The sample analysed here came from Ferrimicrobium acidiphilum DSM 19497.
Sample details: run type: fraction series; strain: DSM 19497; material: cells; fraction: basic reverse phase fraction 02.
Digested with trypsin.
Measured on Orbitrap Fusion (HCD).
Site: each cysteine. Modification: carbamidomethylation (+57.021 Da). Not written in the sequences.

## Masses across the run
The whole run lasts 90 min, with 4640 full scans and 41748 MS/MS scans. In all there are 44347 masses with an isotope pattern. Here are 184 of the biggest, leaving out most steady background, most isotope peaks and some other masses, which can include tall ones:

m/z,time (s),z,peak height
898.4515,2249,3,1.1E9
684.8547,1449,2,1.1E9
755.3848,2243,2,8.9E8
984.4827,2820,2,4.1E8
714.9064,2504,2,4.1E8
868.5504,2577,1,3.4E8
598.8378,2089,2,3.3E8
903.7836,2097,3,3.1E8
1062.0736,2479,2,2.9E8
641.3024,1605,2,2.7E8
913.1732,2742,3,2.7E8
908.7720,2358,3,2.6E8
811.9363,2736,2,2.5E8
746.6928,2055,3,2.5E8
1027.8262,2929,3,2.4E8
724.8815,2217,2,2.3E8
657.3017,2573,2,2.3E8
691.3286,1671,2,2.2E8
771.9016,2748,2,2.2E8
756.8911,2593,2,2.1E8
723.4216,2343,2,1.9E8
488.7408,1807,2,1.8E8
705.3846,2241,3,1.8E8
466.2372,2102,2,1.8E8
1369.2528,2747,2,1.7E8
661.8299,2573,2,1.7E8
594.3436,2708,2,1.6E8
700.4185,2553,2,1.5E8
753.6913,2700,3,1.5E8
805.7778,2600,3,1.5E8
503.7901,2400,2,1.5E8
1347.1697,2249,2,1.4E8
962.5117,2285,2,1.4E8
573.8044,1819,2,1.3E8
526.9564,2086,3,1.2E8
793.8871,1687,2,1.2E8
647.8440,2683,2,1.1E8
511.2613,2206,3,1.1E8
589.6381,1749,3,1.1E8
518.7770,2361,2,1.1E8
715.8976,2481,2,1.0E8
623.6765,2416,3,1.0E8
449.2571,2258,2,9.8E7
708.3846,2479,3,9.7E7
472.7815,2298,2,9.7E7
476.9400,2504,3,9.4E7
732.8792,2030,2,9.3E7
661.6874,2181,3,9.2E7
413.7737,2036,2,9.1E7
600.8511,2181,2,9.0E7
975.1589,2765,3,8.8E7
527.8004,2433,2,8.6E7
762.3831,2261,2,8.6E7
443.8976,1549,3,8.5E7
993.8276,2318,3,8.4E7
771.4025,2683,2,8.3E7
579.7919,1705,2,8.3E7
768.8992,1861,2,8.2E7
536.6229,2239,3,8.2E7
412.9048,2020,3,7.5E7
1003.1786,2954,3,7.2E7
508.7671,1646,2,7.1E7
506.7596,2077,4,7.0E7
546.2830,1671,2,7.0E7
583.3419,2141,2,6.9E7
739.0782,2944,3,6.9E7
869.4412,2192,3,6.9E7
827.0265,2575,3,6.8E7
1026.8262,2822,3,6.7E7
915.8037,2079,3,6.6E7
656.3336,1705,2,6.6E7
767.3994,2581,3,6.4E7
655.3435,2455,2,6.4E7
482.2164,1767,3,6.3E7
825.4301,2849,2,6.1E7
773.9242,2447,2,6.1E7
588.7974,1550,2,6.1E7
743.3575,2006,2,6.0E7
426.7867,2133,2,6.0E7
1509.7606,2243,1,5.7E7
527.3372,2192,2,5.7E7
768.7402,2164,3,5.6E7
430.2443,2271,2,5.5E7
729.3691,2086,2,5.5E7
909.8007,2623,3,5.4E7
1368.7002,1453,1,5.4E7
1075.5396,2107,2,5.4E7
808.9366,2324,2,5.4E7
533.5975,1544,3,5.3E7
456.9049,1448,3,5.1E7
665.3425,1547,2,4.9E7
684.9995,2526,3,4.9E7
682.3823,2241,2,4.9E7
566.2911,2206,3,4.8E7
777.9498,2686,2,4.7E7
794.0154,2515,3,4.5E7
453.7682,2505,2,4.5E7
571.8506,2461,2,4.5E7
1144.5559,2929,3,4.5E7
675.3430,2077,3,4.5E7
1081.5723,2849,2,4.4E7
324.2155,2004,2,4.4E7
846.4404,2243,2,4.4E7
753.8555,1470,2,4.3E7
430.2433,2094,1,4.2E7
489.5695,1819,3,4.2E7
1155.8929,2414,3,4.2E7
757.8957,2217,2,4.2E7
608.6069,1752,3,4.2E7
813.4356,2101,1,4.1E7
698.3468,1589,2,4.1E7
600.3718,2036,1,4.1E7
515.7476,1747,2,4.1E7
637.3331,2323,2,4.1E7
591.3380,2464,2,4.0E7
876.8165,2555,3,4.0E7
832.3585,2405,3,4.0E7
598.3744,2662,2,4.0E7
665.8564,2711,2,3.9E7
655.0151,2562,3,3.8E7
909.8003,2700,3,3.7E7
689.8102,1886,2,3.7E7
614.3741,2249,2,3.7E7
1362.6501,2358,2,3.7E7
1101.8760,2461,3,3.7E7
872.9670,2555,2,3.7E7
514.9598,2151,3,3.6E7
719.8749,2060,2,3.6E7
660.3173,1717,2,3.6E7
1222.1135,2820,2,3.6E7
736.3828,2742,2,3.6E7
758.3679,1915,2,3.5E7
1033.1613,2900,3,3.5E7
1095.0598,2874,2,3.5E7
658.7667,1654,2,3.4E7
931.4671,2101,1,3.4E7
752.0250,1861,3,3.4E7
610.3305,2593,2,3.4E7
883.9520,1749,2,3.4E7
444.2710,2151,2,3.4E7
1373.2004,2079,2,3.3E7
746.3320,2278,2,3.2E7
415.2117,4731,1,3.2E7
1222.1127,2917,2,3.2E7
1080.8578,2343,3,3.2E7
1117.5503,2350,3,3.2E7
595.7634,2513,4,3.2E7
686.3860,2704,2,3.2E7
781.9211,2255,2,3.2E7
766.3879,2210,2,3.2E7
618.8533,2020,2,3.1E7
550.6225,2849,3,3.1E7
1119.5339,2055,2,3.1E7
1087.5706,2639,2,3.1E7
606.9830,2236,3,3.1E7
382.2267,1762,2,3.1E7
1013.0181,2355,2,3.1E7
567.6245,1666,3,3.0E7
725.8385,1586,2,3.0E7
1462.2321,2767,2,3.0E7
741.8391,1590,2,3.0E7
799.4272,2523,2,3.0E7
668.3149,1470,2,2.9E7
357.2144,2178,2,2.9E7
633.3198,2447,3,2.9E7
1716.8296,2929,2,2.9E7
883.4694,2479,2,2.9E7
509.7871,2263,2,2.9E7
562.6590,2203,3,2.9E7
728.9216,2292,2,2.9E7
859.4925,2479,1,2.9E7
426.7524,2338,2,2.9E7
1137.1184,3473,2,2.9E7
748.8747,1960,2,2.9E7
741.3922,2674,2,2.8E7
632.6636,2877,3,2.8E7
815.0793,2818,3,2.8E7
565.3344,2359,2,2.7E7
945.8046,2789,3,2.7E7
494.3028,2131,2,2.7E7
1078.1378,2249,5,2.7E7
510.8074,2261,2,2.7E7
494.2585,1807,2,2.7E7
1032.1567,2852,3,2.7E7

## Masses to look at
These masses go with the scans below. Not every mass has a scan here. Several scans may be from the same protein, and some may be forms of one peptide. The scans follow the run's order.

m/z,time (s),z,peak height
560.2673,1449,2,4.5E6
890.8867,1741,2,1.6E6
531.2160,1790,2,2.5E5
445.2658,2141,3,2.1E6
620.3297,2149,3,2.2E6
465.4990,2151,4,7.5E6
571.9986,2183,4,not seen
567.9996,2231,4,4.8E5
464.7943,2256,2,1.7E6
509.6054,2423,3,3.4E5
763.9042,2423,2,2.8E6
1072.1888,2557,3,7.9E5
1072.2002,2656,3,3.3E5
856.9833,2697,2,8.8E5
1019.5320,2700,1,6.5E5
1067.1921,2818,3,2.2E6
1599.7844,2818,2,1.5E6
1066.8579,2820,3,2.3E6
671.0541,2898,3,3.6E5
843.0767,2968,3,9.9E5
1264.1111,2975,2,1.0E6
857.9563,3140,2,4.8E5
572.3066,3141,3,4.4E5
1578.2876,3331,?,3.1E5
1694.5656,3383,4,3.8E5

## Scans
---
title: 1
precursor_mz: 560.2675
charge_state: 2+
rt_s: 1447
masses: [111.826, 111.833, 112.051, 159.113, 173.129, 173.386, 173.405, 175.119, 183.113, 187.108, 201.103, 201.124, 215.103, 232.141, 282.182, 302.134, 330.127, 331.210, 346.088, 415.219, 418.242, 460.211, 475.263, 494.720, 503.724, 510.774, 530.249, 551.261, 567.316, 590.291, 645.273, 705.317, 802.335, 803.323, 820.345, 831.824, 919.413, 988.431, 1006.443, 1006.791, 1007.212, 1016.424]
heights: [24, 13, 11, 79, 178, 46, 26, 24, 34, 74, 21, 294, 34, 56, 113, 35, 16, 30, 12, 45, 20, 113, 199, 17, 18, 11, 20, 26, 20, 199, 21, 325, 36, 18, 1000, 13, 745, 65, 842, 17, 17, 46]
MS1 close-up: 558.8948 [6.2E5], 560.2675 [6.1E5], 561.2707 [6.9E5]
Possible sequences:
  ISVDDDGSVGR (99%)
What each peak is:
  159.113 internal-SV-CO
  173.129 a2
  175.119 y1
  183.113 b2-H2O
  187.108 internal-SV
  201.124 b2
  215.103 internal-VD
  232.141 y2
  282.182 b3-H2O
  302.134 internal-SVD
  331.210 y3
  346.088 internal-DDD
  415.219 b4
  418.242 y4
  460.211 y9++
  475.263 y5
  494.720 y10-H2O++
  503.724 y10++
  530.249 b5
  551.261 precursor-H2O++
  590.291 y6
  645.273 b6
  705.317 y7
  802.335 y8-H2O
  803.323 y8-NH3
  820.345 y8
  919.413 y9
  988.431 y10-H2O
  1006.443 y10

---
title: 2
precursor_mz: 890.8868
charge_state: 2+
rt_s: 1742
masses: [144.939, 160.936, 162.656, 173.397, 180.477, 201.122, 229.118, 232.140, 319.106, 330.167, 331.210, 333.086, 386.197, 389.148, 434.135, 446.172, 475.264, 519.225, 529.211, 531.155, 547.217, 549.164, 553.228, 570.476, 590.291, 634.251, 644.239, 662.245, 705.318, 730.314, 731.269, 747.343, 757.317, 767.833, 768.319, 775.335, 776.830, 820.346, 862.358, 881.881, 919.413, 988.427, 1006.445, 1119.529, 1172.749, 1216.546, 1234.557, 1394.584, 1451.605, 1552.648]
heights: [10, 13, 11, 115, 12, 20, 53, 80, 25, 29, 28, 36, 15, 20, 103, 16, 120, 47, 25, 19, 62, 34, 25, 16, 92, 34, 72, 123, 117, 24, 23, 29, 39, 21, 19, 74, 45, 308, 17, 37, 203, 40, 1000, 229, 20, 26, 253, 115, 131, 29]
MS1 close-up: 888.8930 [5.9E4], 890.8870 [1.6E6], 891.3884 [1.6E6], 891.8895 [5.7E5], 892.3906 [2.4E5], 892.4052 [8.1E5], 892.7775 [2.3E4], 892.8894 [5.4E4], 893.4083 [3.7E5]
Compared with scan 1, the neutral mass is about 661.24 Da heavier. Shared peaks include scan 1's y2, y3, y5, y6, y7, y8, y9 and y10. Moved by the same mass: that scan's b2 to 862.358 (b8 here).
Possible sequences:
  LDTGCDISVDDDGSVGR (99%)
What each peak is:
  201.122 a2
  229.118 b2
  232.140 y2
  319.106 internal-TGC
  330.167 b3
  331.210 y3
  333.086 internal-GCD
  389.148 internal-CDI
  434.135 internal-DTGC
  446.172 internal-GCDI
  475.264 y5
  519.225 a5
  529.211 b5-H2O
  547.217 b5
  590.291 y6
  634.251 a6
  644.239 b6-H2O
  662.245 b6
  705.318 y7
  757.317 b7-H2O
  767.833 y15-H2O++
  768.319 y15-NH3++
  775.335 b7
  776.830 y15++
  820.346 y8
  862.358 b8
  881.881 precursor-H2O++
  919.413 y9
  988.427 y10-H2O
  1006.445 y10
  1119.529 y11
  1216.546 y12-H2O
  1234.557 y12
  1394.584 y13
  1451.605 y14
  1552.648 y15

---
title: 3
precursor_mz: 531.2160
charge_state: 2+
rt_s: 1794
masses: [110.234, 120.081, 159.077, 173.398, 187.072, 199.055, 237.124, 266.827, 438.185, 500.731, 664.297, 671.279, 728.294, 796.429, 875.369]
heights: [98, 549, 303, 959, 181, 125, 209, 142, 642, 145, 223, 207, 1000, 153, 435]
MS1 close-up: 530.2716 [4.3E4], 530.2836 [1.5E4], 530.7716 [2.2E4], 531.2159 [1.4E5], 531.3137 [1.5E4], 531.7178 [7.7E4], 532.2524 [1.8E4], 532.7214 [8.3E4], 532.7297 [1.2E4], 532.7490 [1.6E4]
Possible sequences:
  DAFGDM[Oxidation]DFK (75%)
  anything else (25%)
What each peak is:
  120.081 imm(F)
  159.077 a2
  187.072 b2
  438.185 y7++
  664.297 y6-CH4SO
  671.279 y5
  728.294 y6
  875.369 y7

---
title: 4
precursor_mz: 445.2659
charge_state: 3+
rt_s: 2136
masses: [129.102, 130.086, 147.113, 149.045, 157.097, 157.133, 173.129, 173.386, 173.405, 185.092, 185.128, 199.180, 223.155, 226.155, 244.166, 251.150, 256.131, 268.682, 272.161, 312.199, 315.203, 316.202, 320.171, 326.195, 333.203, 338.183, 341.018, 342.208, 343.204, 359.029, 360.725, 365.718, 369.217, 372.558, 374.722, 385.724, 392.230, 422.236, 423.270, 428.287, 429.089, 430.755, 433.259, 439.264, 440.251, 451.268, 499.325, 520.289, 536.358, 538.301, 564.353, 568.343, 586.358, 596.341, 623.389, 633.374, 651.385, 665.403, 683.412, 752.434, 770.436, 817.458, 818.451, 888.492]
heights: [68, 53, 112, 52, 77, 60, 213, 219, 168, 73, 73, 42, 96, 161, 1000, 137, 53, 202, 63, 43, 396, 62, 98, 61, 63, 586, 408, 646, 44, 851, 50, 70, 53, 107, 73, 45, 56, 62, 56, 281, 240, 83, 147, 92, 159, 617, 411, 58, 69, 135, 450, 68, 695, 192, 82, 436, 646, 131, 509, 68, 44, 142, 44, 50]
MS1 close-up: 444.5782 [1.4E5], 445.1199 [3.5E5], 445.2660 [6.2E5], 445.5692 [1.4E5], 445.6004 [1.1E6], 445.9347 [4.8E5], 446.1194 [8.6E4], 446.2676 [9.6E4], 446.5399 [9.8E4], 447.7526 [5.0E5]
Possible sequences:
  SLHILSPSALAPK (99%)
What each peak is:
  129.102 y1-H2O
  130.086 y1-NH3
  147.113 y1
  157.097 internal-SP-CO
  157.133 internal-AL-CO
  173.129 a2
  185.092 internal-SP
  185.128 internal-AL
  223.155 internal-LH-CO
  226.155 y2-H2O
  244.166 y2
  251.150 internal-LH
  256.131 internal-PSA
  272.161 internal-SAL
  315.203 y3
  320.171 b3-H2O
  326.195 b6++
  333.203 y7-H2O++
  338.183 b3
  342.208 y7++
  365.718 b7-H2O++
  369.217 internal-PSAL
  374.722 b7++
  385.724 y8++
  423.270 a4
  428.287 y4
  433.259 b4-H2O
  439.264 precursor-H2O+++
  440.251 internal-PSALA
  451.268 b4
  499.325 y5
  536.358 a5
  564.353 b5
  568.343 y6-H2O
  586.358 y6
  623.389 a6
  633.374 b6-H2O
  651.385 b6
  665.403 y7-H2O
  683.412 y7
  752.434 y8-H2O
  770.436 y8
  817.458 b8-H2O
  888.492 b9-H2O

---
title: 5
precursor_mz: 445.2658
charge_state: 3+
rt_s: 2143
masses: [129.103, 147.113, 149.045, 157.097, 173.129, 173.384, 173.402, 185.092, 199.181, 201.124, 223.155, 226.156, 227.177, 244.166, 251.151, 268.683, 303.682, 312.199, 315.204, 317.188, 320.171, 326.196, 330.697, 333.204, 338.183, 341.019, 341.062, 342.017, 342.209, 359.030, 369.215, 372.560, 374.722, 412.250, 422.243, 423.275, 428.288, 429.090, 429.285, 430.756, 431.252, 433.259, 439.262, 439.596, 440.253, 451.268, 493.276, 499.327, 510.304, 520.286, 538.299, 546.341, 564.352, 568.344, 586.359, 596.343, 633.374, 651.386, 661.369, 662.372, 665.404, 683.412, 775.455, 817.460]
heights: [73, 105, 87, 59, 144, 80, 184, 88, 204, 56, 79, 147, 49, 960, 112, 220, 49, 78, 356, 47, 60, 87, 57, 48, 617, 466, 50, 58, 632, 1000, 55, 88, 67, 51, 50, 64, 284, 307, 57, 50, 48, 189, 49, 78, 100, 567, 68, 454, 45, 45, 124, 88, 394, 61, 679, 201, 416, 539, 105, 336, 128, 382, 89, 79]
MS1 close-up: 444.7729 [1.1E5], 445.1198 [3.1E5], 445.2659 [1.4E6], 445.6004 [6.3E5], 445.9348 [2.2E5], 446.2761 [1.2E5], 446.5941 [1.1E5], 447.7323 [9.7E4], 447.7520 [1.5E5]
The same precursor as scan 4 and at about the same time. Recurring here: scan 4's y1, y2, y3, y4, y5, y6, y7 and y7++.
Possible sequences:
  SLHILSPSALAPK (99%)
What each peak is:
  129.103 y1-H2O
  147.113 y1
  157.097 internal-SP-CO
  173.129 a2
  185.092 internal-SP
  199.181 internal-IL-CO
  201.124 b2
  223.155 internal-LH-CO
  226.156 y2-H2O
  227.177 internal-IL
  244.166 y2
  251.151 internal-LH
  315.204 y3
  317.188 b6-H2O++
  320.171 b3-H2O
  326.196 b6++
  333.204 y7-H2O++
  338.183 b3
  342.209 y7++
  369.215 internal-PSAL
  374.722 b7++
  423.275 a4
  428.288 y4
  433.259 b4-H2O
  439.262 precursor-H2O+++
  439.596 precursor-NH3+++
  440.253 internal-PSALA
  451.268 b4
  499.327 y5
  510.304 b10++
  546.341 b5-H2O
  564.352 b5
  568.344 y6-H2O
  586.359 y6
  633.374 b6-H2O
  651.386 b6
  665.404 y7-H2O
  683.412 y7
  817.460 b8-H2O

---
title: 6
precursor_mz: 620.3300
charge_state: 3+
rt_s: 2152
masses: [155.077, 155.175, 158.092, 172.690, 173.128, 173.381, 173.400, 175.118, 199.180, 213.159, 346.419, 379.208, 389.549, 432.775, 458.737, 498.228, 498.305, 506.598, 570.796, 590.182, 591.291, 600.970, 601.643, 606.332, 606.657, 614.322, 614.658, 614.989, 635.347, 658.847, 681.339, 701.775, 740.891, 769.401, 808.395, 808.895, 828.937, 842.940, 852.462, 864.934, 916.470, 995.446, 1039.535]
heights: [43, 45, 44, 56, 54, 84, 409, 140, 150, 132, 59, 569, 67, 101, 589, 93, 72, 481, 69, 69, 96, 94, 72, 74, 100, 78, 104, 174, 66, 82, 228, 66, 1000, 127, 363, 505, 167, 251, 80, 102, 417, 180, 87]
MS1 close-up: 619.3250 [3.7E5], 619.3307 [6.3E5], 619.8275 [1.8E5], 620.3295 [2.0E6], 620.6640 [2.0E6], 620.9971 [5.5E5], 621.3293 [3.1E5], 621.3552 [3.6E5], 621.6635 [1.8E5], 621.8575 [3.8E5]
Possible sequences:
  LIDRPLRPCFPDGFR (90%)
What each peak is:
  158.092 y1-NH3
  175.118 y1
  199.180 a2
  379.208 y3
  432.775 b7++
  498.228 y8++
  498.305 b4
  506.598 y12+++
  591.291 y5
  614.322 precursor-H2O+++
  614.658 precursor-NH3+++
  614.989 precursor-NH3+++ 13C
  681.339 y11++
  740.891 b12++
  769.401 b13++
  808.395 y13-NH3++
  808.895 y13-NH3++ 13C
  842.940 b14++
  864.934 y14-NH3++
  995.446 y8

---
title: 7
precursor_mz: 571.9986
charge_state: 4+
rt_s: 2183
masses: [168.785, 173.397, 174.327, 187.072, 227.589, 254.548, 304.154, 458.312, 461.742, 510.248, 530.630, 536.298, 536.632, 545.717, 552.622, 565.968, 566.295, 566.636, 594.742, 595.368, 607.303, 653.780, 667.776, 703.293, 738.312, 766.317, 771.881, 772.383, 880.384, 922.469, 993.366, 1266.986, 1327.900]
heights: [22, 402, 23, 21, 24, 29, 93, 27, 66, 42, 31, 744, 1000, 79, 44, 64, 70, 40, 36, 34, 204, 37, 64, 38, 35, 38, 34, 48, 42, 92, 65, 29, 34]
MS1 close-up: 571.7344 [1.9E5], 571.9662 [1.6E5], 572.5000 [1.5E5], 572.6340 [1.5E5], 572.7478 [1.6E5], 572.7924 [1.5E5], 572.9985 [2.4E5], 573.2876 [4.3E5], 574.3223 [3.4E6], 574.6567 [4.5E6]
Possible sequences:
  YMHHYNM[Oxidation]PPFASGEPGFMR (50%)
  YM[Oxidation]HHYNMPPFASGEPGFMR (40%)
What each peak is, assuming the first:
  304.154 y5++
  510.248 y4
  545.717 b8++
  607.303 y5
  667.776 b10++
  703.293 b11++
  766.317 b13-H2O++
  880.384 y8
  993.366 b7

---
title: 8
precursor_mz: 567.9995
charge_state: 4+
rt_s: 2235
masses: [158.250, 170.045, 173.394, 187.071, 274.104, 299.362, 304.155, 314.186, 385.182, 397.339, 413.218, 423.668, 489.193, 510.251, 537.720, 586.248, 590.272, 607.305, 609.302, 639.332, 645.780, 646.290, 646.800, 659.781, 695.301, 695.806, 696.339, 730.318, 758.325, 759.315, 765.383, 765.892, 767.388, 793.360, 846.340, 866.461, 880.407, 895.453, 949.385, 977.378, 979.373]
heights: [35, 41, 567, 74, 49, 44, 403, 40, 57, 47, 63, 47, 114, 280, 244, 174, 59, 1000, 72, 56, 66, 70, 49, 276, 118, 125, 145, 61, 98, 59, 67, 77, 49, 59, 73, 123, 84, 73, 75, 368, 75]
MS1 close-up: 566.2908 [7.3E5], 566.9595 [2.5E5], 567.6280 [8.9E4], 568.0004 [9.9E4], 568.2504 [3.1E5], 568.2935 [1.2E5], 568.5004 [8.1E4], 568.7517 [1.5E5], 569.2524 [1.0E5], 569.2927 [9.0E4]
Possible sequences:
  YMHHYNMPPFASGEPGFMR (99%)
What each peak is:
  187.071 internal-GE
  274.104 internal-SGE
  304.155 y5++
  413.218 internal-PPFA
  423.668 b6++
  489.193 b7++
  510.251 y4
  537.720 b8++
  586.248 b9++
  590.272 y5-NH3
  607.305 y5
  659.781 b10++
  695.301 b11++
  695.806 b11++ 13C
  758.325 b13-H2O++
  793.360 y7
  846.340 b6
  880.407 y8
  949.385 a7
  977.378 b7

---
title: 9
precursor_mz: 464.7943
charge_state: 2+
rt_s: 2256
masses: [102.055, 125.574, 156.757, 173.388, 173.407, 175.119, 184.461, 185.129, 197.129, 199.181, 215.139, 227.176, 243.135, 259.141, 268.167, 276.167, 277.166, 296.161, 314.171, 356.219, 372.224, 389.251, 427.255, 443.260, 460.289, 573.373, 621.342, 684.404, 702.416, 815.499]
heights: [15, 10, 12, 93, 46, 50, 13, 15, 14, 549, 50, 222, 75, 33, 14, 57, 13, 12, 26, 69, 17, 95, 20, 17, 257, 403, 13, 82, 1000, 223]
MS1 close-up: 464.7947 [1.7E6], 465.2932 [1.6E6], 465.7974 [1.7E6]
Possible sequences:
  LLELALTR (99%)
What each peak is:
  102.055 imm(E)
  175.119 y1
  185.129 internal-LA
  197.129 internal-LT-H2O
  199.181 a2
  215.139 internal-LT
  227.176 b2
  243.135 internal-LE
  259.141 y2-NH3
  276.167 y2
  296.161 internal-ELA-H2O
  314.171 internal-ELA
  356.219 b3
  372.224 y3-NH3
  389.251 y3
  427.255 internal-LELA
  443.260 y4-NH3
  460.289 y4
  573.373 y5
  684.404 y6-H2O
  702.416 y6
  815.499 y7

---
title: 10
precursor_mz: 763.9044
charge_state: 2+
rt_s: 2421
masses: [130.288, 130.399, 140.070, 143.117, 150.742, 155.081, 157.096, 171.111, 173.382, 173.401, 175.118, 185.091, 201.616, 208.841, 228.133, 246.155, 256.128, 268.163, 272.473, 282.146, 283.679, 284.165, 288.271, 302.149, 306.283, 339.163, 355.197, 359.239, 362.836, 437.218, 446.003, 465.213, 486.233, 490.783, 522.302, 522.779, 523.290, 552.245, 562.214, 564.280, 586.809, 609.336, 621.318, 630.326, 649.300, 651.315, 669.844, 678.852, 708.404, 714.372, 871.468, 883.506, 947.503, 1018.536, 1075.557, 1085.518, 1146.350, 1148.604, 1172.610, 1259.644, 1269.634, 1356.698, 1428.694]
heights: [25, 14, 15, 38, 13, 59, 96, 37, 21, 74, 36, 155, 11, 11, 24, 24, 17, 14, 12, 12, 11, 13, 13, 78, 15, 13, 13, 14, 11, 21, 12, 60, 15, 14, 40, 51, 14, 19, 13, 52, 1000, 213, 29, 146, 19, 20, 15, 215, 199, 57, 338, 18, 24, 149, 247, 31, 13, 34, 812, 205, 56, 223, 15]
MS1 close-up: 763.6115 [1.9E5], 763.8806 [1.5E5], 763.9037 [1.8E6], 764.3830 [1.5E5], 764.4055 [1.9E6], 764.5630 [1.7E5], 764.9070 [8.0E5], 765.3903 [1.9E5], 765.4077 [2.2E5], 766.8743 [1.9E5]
Possible sequences:
  VAPSPGFYVSYIAR (99%)
What each peak is:
  143.117 a2
  155.081 internal-PG
  157.096 internal-PS-CO
  171.111 b2
  175.118 y1
  185.091 internal-PS
  246.155 y2
  256.128 internal-APS
  268.163 b3
  282.146 internal-PSP
  302.149 internal-PGF
  339.163 internal-PSPG
  355.197 b4
  359.239 y3
  465.213 internal-PGFY
  486.233 internal-PSPGF
  522.302 y4
  564.280 internal-PGFYV
  586.809 y10++
  609.336 y5
  621.318 y11-H2O++
  630.326 y11++
  649.300 internal-PSPGFY
  651.315 internal-PGFYVS
  669.844 y12-H2O++
  678.852 y12++
  708.404 y6
  714.372 y13++
  871.468 y7
  1018.536 y8
  1075.557 y9
  1172.610 y10
  1259.644 y11
  1356.698 y12

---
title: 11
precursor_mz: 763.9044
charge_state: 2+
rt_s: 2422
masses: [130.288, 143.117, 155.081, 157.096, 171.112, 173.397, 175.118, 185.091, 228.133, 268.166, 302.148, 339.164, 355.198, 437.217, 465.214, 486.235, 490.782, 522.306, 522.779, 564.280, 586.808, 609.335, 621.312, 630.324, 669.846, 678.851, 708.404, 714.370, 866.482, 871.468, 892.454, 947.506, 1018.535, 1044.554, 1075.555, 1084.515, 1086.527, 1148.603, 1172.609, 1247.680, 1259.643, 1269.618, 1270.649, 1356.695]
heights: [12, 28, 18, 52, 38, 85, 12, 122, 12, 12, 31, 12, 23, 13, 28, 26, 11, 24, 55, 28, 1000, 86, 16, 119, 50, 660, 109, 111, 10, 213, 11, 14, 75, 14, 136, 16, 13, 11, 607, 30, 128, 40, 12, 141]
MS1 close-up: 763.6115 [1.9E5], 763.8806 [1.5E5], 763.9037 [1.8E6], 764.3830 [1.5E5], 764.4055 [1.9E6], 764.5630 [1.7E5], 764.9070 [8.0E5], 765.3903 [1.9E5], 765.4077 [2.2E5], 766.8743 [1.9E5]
Same precursor as scan 10 and at about the same time. Recurring here: that scan's y9, y10, y10++, y11, y11++, y12, y12++ and y13++.
Possible sequences:
  VAPSPGFYVSYIAR (99%)
What each peak is:
  143.117 a2
  155.081 internal-PG
  157.096 internal-PS-CO
  171.112 b2
  175.118 y1
  185.091 internal-PS
  268.166 b3
  302.148 internal-PGF
  339.164 internal-PSPG
  355.198 b4
  465.214 internal-PGFY
  486.235 internal-PSPGF
  522.306 y4
  564.280 internal-PGFYV
  586.808 y10++
  609.335 y5
  630.324 y11++
  669.846 y12-H2O++
  678.851 y12++
  708.404 y6
  714.370 y13++
  871.468 y7
  1018.535 y8
  1075.555 y9
  1172.609 y10
  1259.643 y11
  1356.695 y12

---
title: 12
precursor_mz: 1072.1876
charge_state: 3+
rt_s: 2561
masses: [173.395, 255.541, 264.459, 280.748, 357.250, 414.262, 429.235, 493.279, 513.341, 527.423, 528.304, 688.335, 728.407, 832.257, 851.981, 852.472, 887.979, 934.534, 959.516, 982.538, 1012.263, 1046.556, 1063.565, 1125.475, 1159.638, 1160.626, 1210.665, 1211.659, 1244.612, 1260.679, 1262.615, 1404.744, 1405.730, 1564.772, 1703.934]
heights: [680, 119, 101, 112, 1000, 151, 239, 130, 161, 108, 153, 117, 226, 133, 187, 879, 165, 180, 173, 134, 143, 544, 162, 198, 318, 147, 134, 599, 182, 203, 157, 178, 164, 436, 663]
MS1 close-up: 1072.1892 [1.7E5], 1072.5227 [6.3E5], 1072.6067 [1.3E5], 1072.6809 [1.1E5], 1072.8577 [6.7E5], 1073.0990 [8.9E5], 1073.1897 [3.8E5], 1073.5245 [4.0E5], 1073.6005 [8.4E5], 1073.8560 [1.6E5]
Possible sequences:
  LVSEVLSSN[Deamidated]GSTSMASVCGSTLSLM[Oxidation]DAGVPIK (90%)
What each peak is:
  357.250 y3
  429.235 b4
  513.341 y5
  528.304 b5
  959.516 y9
  1046.556 y10
  1159.638 y11
  1244.612 b13-H2O
  1260.679 y12
  1262.615 b13
  1404.744 y14
  1564.772 y15

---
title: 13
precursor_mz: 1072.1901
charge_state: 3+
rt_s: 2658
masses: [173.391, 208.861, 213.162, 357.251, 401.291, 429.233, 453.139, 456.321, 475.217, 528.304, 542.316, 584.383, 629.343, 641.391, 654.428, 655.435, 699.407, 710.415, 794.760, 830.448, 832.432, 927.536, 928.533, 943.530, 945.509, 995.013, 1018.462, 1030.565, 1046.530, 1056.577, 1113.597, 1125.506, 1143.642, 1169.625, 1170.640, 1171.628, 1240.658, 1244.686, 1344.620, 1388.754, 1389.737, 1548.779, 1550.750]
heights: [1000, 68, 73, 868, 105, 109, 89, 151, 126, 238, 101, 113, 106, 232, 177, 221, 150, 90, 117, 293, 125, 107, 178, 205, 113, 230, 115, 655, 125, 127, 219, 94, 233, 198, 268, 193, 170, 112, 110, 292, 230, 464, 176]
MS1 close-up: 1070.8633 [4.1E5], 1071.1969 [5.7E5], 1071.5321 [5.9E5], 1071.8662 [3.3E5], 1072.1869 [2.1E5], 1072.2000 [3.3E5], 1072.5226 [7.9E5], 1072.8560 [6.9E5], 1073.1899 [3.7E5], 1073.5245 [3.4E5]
The same precursor as scan 12, but 2 min later. A modification may sit on another residue here, which would move the fragments between the two sites. The peaks in common include scan 12's b4, b5 and y3.
Possible sequences:
  LVSEVLSSN[Deamidated]GSTSM[Oxidation]ASVCGSTLSLMDAGVPIK (90%)
What each peak is:
  213.162 b2
  357.251 y3
  429.233 b4
  456.321 y4
  528.304 b5
  584.383 y6
  641.391 b6
  699.407 y7
  710.415 b7-H2O
  830.448 y8
  943.530 y9
  1030.565 y10
  1143.642 y11
  1244.686 y12
  1388.754 y14
  1548.779 y15

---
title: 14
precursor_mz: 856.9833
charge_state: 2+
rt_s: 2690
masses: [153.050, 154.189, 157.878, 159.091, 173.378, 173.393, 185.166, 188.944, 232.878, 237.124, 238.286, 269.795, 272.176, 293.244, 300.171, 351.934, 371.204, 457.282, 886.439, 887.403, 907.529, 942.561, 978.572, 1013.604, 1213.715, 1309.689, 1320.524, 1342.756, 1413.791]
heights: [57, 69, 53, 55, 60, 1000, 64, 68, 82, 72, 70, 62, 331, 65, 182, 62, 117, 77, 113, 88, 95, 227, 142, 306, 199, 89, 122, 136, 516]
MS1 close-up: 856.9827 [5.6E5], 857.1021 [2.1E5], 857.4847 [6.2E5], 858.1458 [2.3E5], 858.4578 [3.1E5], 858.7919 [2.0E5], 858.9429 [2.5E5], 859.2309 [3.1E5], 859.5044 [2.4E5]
Possible sequences:
  WIAESIALQQELIAK (90%)
What each peak is:
  159.091 imm(W)
  272.176 a2
  300.171 b2
  371.204 b3
  942.561 y8
  1013.604 y9
  1213.715 y11
  1342.756 y12
  1413.791 y13

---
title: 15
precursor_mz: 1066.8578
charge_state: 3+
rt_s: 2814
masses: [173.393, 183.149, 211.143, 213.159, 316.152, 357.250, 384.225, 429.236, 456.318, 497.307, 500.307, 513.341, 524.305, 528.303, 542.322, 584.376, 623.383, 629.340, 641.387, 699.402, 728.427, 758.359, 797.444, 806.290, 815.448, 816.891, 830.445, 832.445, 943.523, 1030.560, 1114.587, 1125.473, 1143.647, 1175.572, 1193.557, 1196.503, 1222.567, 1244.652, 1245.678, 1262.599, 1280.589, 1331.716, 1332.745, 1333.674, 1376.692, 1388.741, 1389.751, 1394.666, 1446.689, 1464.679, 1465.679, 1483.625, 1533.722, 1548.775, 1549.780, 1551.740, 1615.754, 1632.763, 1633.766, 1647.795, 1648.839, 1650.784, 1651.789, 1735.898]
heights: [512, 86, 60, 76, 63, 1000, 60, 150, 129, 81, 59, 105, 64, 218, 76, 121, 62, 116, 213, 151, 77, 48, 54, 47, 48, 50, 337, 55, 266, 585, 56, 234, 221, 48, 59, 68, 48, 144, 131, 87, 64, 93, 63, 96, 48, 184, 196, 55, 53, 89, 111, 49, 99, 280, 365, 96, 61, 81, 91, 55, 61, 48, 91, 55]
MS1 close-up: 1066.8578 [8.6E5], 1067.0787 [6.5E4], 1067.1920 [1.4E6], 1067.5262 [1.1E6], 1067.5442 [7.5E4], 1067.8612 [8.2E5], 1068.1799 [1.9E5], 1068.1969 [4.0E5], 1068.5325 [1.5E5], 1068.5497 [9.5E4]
Against scan 12, the neutral mass is about 15.99 Da lighter. Shared peaks include that scan's b4, b5, b13, y3 and y5. Moved by the same mass: scan 12's y9 to 943.523, y10 to 1030.560, y11 to 1143.647, y14 to 1388.741, y15 to 1548.775.
Possible sequences:
  LVSEVLSSN[Deamidated]GSTSMASVCGSTLSLMDAGVPIK (90%)
What each peak is:
  183.149 internal-PI-CO
  211.143 internal-PI
  213.159 b2
  316.152 internal-VSE
  357.250 y3
  429.236 b4
  456.318 y4
  500.307 a5
  513.341 y5
  528.303 b5
  584.376 y6
  623.383 b6-H2O
  641.387 b6
  699.402 y7
  728.427 b7
  797.444 b8-H2O
  815.448 b8
  830.445 y8
  943.523 y9
  1030.560 y10
  1143.647 y11
  1175.572 b12
  1262.599 b13
  1331.716 y13
  1388.741 y14
  1389.751 y14 13C
  1446.689 b15-H2O
  1464.679 b15
  1465.679 b15 13C
  1533.722 b16-H2O
  1548.775 y15
  1549.780 y15 13C
  1551.740 b16
  1632.763 b17-H2O
  1633.766 b17-NH3
  1650.784 b17
  1651.789 b17 13C

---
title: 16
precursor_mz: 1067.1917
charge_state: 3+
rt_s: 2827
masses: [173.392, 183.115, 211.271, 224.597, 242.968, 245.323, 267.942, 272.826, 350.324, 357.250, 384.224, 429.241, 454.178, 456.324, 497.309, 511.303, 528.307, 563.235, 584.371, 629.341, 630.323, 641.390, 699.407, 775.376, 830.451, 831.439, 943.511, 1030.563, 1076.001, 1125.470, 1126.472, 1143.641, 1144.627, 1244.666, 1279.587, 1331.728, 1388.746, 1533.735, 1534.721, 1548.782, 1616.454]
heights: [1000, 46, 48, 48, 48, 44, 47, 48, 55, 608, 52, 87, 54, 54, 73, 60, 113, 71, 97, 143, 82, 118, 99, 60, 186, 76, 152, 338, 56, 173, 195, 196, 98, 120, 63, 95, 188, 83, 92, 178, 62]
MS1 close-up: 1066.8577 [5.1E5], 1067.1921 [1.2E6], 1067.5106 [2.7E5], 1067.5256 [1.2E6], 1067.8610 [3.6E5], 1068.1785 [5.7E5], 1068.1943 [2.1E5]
Possible sequences:
  LVSEVLSSN[Deamidated]GSTSMASVCGSTLSLMDAGVPIK at M+1 (90%)
What each peak is:
  357.250 y3
  429.241 b4
  456.324 y4
  528.307 b5
  584.371 y6
  641.390 b6
  699.407 y7
  830.451 y8
  943.511 y9
  1030.563 y10
  1143.641 y11
  1279.587 y26++
  1331.728 y13
  1388.746 y14
  1533.735 b16-H2O
  1534.721 b16-NH3
  1548.782 y15

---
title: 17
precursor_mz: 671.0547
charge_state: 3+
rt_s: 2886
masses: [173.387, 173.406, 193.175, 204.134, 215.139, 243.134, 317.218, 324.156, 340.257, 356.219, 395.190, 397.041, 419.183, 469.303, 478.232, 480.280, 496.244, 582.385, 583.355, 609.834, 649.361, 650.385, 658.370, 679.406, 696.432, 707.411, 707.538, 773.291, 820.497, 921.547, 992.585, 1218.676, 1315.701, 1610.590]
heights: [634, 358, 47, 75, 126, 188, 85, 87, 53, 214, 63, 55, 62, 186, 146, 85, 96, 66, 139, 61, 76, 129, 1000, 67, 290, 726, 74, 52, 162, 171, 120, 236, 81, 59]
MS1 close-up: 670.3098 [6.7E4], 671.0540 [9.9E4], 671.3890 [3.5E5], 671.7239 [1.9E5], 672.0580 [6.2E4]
Possible sequences:
  IELILNPPEATLGAVYLGK (99%)
What each peak is:
  204.134 y2
  215.139 a2
  243.134 b2
  317.218 y3
  324.156 internal-PPE
  356.219 b3
  395.190 internal-PPEA
  469.303 b4
  480.280 y4
  496.244 internal-PPEAT
  582.385 b5
  609.834 y12++
  649.361 y13-H2O++
  650.385 y6
  658.370 y13++
  679.406 b6-NH3
  696.432 b6
  707.411 y7
  820.497 y8
  921.547 y9
  992.585 y10
  1218.676 y12

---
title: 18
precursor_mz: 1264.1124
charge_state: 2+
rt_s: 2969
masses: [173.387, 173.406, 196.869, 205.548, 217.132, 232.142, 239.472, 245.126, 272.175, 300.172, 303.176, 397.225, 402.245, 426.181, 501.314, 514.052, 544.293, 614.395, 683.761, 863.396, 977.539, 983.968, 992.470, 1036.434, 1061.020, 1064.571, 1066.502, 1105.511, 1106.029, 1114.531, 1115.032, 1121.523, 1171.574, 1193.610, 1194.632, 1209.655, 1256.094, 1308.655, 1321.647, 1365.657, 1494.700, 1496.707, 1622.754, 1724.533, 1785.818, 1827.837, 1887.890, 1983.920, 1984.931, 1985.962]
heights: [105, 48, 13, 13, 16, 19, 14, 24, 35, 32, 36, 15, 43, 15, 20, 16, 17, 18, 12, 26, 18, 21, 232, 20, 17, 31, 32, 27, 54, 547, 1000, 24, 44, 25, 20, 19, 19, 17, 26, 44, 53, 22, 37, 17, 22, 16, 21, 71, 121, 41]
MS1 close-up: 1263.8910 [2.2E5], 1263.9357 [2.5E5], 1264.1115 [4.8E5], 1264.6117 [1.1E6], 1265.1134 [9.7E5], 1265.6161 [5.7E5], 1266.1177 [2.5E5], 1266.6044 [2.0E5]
Possible sequences:
  WIPFPTYQEGDESSFELVVAGR (99%)
What each peak is:
  217.132 internal-PF-CO
  232.142 y2
  245.126 internal-PF
  272.175 a2
  300.172 b2
  303.176 y3
  397.225 b3
  402.245 y4
  501.314 y5
  544.293 b4
  614.395 y6
  977.539 y9
  983.968 y18-NH3++
  992.470 y18++
  1064.571 y10
  1105.511 y20-H2O++
  1106.029 y20-NH3++
  1114.531 y20++
  1115.032 y20++ 13C
  1193.610 y11
  1308.655 y12
  1365.657 y13
  1494.700 y14
  1622.754 y15
  1785.818 y16
  1983.920 y18
  1984.931 y18 13C

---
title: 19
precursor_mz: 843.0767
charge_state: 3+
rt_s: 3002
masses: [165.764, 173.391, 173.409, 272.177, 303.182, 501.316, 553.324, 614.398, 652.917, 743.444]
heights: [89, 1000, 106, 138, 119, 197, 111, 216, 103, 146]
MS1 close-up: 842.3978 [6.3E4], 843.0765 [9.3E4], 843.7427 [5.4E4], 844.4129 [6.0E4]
The same neutral mass as scan 18, in a different charge state. Shared peaks include scan 18's y3, y5 and y6.
Possible sequences:
  WIPFPTYQEGDESSFELVVAGR (60%)
  anything else (40%)
What each peak is:
  272.177 a2
  303.182 y3
  501.316 y5
  614.398 y6
  743.444 y7

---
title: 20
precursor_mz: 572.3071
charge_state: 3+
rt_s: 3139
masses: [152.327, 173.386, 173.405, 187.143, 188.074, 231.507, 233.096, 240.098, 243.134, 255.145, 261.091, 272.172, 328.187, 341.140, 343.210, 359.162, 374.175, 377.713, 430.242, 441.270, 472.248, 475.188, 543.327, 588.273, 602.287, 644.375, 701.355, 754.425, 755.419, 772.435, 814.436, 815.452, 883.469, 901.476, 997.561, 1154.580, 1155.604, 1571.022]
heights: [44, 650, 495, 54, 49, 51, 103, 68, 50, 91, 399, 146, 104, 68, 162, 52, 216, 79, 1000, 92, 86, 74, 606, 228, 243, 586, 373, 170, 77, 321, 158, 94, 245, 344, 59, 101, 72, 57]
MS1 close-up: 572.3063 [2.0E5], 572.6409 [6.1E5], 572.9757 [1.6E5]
Possible sequences:
  MQ[Deamidated]IIDVIEQTISAPR (98%)
What each peak is:
  233.096 a2
  243.134 internal-Q[Deamidated]I
  255.145 y2-NH3
  261.091 b2
  272.172 y2
  328.187 internal-IDV
  343.210 y3
  374.175 b3
  377.713 y7-H2O++
  430.242 y4
  441.270 internal-IIDV
  543.327 y5
  602.287 b5
  644.375 y6
  701.355 b6
  754.425 y7-H2O
  772.435 y7
  814.436 b7
  883.469 y8-H2O
  901.476 y8
  1154.580 b10-H2O

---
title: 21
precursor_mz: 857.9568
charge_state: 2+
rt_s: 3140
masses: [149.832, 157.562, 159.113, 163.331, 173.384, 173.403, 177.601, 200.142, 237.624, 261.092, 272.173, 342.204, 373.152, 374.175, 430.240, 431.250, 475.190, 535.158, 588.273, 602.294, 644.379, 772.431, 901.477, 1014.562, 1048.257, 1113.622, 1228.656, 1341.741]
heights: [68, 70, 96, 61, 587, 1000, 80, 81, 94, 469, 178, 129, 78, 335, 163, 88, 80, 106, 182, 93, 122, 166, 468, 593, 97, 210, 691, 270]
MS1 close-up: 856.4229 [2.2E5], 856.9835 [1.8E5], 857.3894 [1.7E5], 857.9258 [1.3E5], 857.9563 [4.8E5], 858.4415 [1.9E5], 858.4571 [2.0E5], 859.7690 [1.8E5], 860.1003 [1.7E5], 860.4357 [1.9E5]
The same neutral mass as scan 20, at another charge and at about the same time. Recurring here: that scan's b2, b3, b5, y2, y4, y6, y7 and y8.
Possible sequences:
  MQ[Deamidated]IIDVIEQTISAPR (98%)
What each peak is:
  261.092 b2
  272.173 y2
  342.204 internal-IID
  374.175 b3
  430.240 y4
  602.294 b5
  644.379 y6
  772.431 y7
  901.477 y8
  1014.562 y9
  1113.622 y10
  1228.656 y11
  1341.741 y12

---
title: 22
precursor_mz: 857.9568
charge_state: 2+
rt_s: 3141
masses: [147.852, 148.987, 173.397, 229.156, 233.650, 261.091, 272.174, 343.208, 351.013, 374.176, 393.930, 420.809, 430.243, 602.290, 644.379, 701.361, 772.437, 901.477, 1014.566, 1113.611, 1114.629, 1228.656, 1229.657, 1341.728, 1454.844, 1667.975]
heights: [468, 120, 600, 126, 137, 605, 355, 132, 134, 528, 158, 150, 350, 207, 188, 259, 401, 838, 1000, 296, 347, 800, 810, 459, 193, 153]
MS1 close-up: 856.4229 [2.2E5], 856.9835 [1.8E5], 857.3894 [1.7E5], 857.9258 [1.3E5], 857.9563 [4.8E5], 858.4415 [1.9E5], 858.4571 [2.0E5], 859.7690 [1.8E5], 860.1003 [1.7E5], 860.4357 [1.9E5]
The same precursor as scan 21 and at about the same time. Recurring here: that scan's y4, y6, y7, y8, y9, y10, y11 and y12.
Possible sequences:
  MQ[Deamidated]IIDVIEQTISAPR (95%)
What each peak is:
  261.091 b2
  272.174 y2
  343.208 y3
  374.176 b3
  430.243 y4
  602.290 b5
  644.379 y6
  701.361 b6
  772.437 y7
  901.477 y8
  1014.566 y9
  1113.611 y10
  1228.656 y11
  1229.657 y11 13C
  1341.728 y12
  1454.844 y13

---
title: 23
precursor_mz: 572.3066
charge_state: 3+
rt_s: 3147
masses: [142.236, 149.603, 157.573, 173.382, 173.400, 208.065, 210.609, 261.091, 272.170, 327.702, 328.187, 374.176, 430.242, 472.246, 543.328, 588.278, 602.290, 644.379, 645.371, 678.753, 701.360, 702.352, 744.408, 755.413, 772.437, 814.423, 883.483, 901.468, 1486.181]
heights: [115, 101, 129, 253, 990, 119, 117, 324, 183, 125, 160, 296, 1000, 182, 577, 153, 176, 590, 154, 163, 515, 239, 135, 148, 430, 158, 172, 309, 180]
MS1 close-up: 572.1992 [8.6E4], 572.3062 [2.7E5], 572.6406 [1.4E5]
Same neutral mass as scan 21, in a different charge state and at about the same time. Shared peaks include that scan's b2, b3, b5, y2, y4, y6, y7 and y8.
Possible sequences:
  MQ[Deamidated]IIDVIEQTISAPR (95%)
What each peak is:
  261.091 b2
  272.170 y2
  328.187 internal-IDV
  374.176 b3
  430.242 y4
  472.246 internal-IEQT
  543.328 y5
  602.290 b5
  644.379 y6
  701.360 b6
  755.413 y7-NH3
  772.437 y7
  901.468 y8

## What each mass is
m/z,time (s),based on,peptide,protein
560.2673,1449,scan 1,ISVDDDGSVGR,pnp
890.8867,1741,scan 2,LDTGCDISVDDDGSVGR,pnp
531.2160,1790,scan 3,DAFGDM[Oxidation]DFK (uncertain),"pnp, if the peptide is right"
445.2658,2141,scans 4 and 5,SLHILSPSALAPK,polA
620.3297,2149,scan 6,LIDRPLRPCFPDGFR,pnp
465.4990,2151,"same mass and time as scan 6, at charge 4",LIDRPLRPCFPDGFR,pnp
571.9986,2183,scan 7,YMHHYNM[Oxidation]PPFASGEPGFMR (site uncertain),pnp
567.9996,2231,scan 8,YMHHYNMPPFASGEPGFMR,pnp
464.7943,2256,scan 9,LLELALTR,polA
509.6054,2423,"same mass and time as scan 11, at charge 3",VAPSPGFYVSYIAR,Amino acid permease (A0A0D8FQ45)
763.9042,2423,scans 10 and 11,VAPSPGFYVSYIAR,Amino acid permease (A0A0D8FQ45)
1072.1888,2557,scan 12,LVSEVLSSN[Deamidated]GSTSMASVCGSTLSLM[Oxidation]DAGVPIK,pnp
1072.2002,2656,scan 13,LVSEVLSSN[Deamidated]GSTSM[Oxidation]ASVCGSTLSLMDAGVPIK,pnp
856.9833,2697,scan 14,WIAESIALQQELIAK,pnp
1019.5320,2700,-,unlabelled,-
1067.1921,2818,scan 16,LVSEVLSSN[Deamidated]GSTSMASVCGSTLSLMDAGVPIK at M+1,pnp
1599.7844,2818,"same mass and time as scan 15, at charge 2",LVSEVLSSN[Deamidated]GSTSMASVCGSTLSLMDAGVPIK,pnp
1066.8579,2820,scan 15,LVSEVLSSN[Deamidated]GSTSMASVCGSTLSLMDAGVPIK,pnp
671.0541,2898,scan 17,IELILNPPEATLGAVYLGK,pnp
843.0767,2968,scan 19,WIPFPTYQEGDESSFELVVAGR (uncertain),"pnp, if the peptide is right"
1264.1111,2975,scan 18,WIPFPTYQEGDESSFELVVAGR,pnp
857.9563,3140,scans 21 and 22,MQ[Deamidated]IIDVIEQTISAPR,pnp
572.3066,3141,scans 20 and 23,MQ[Deamidated]IIDVIEQTISAPR,pnp
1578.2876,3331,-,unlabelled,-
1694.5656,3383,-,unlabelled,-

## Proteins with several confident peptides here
- Scans 1, 2, 6, 7, 8, 12, 13, 14, 15, 16, 17, 18, 20, 21, 22 and 23: 9 peptides of Polyribonucleotide nucleotidyltransferase (pnp, A0A0D8FYI0). These scans cover residues 95-109, 163-184, 231-245, 397-415, 448-479, 552-566, 602-618 and 636-654 of its 768 residues. Scans 3 and 19 may belong here too.
- Scans 4, 5 and 9: 2 peptides of DNA polymerase I (polA, A0A0D8FRM4). These scans cover residues 400-412 and 472-479 of its 887 residues.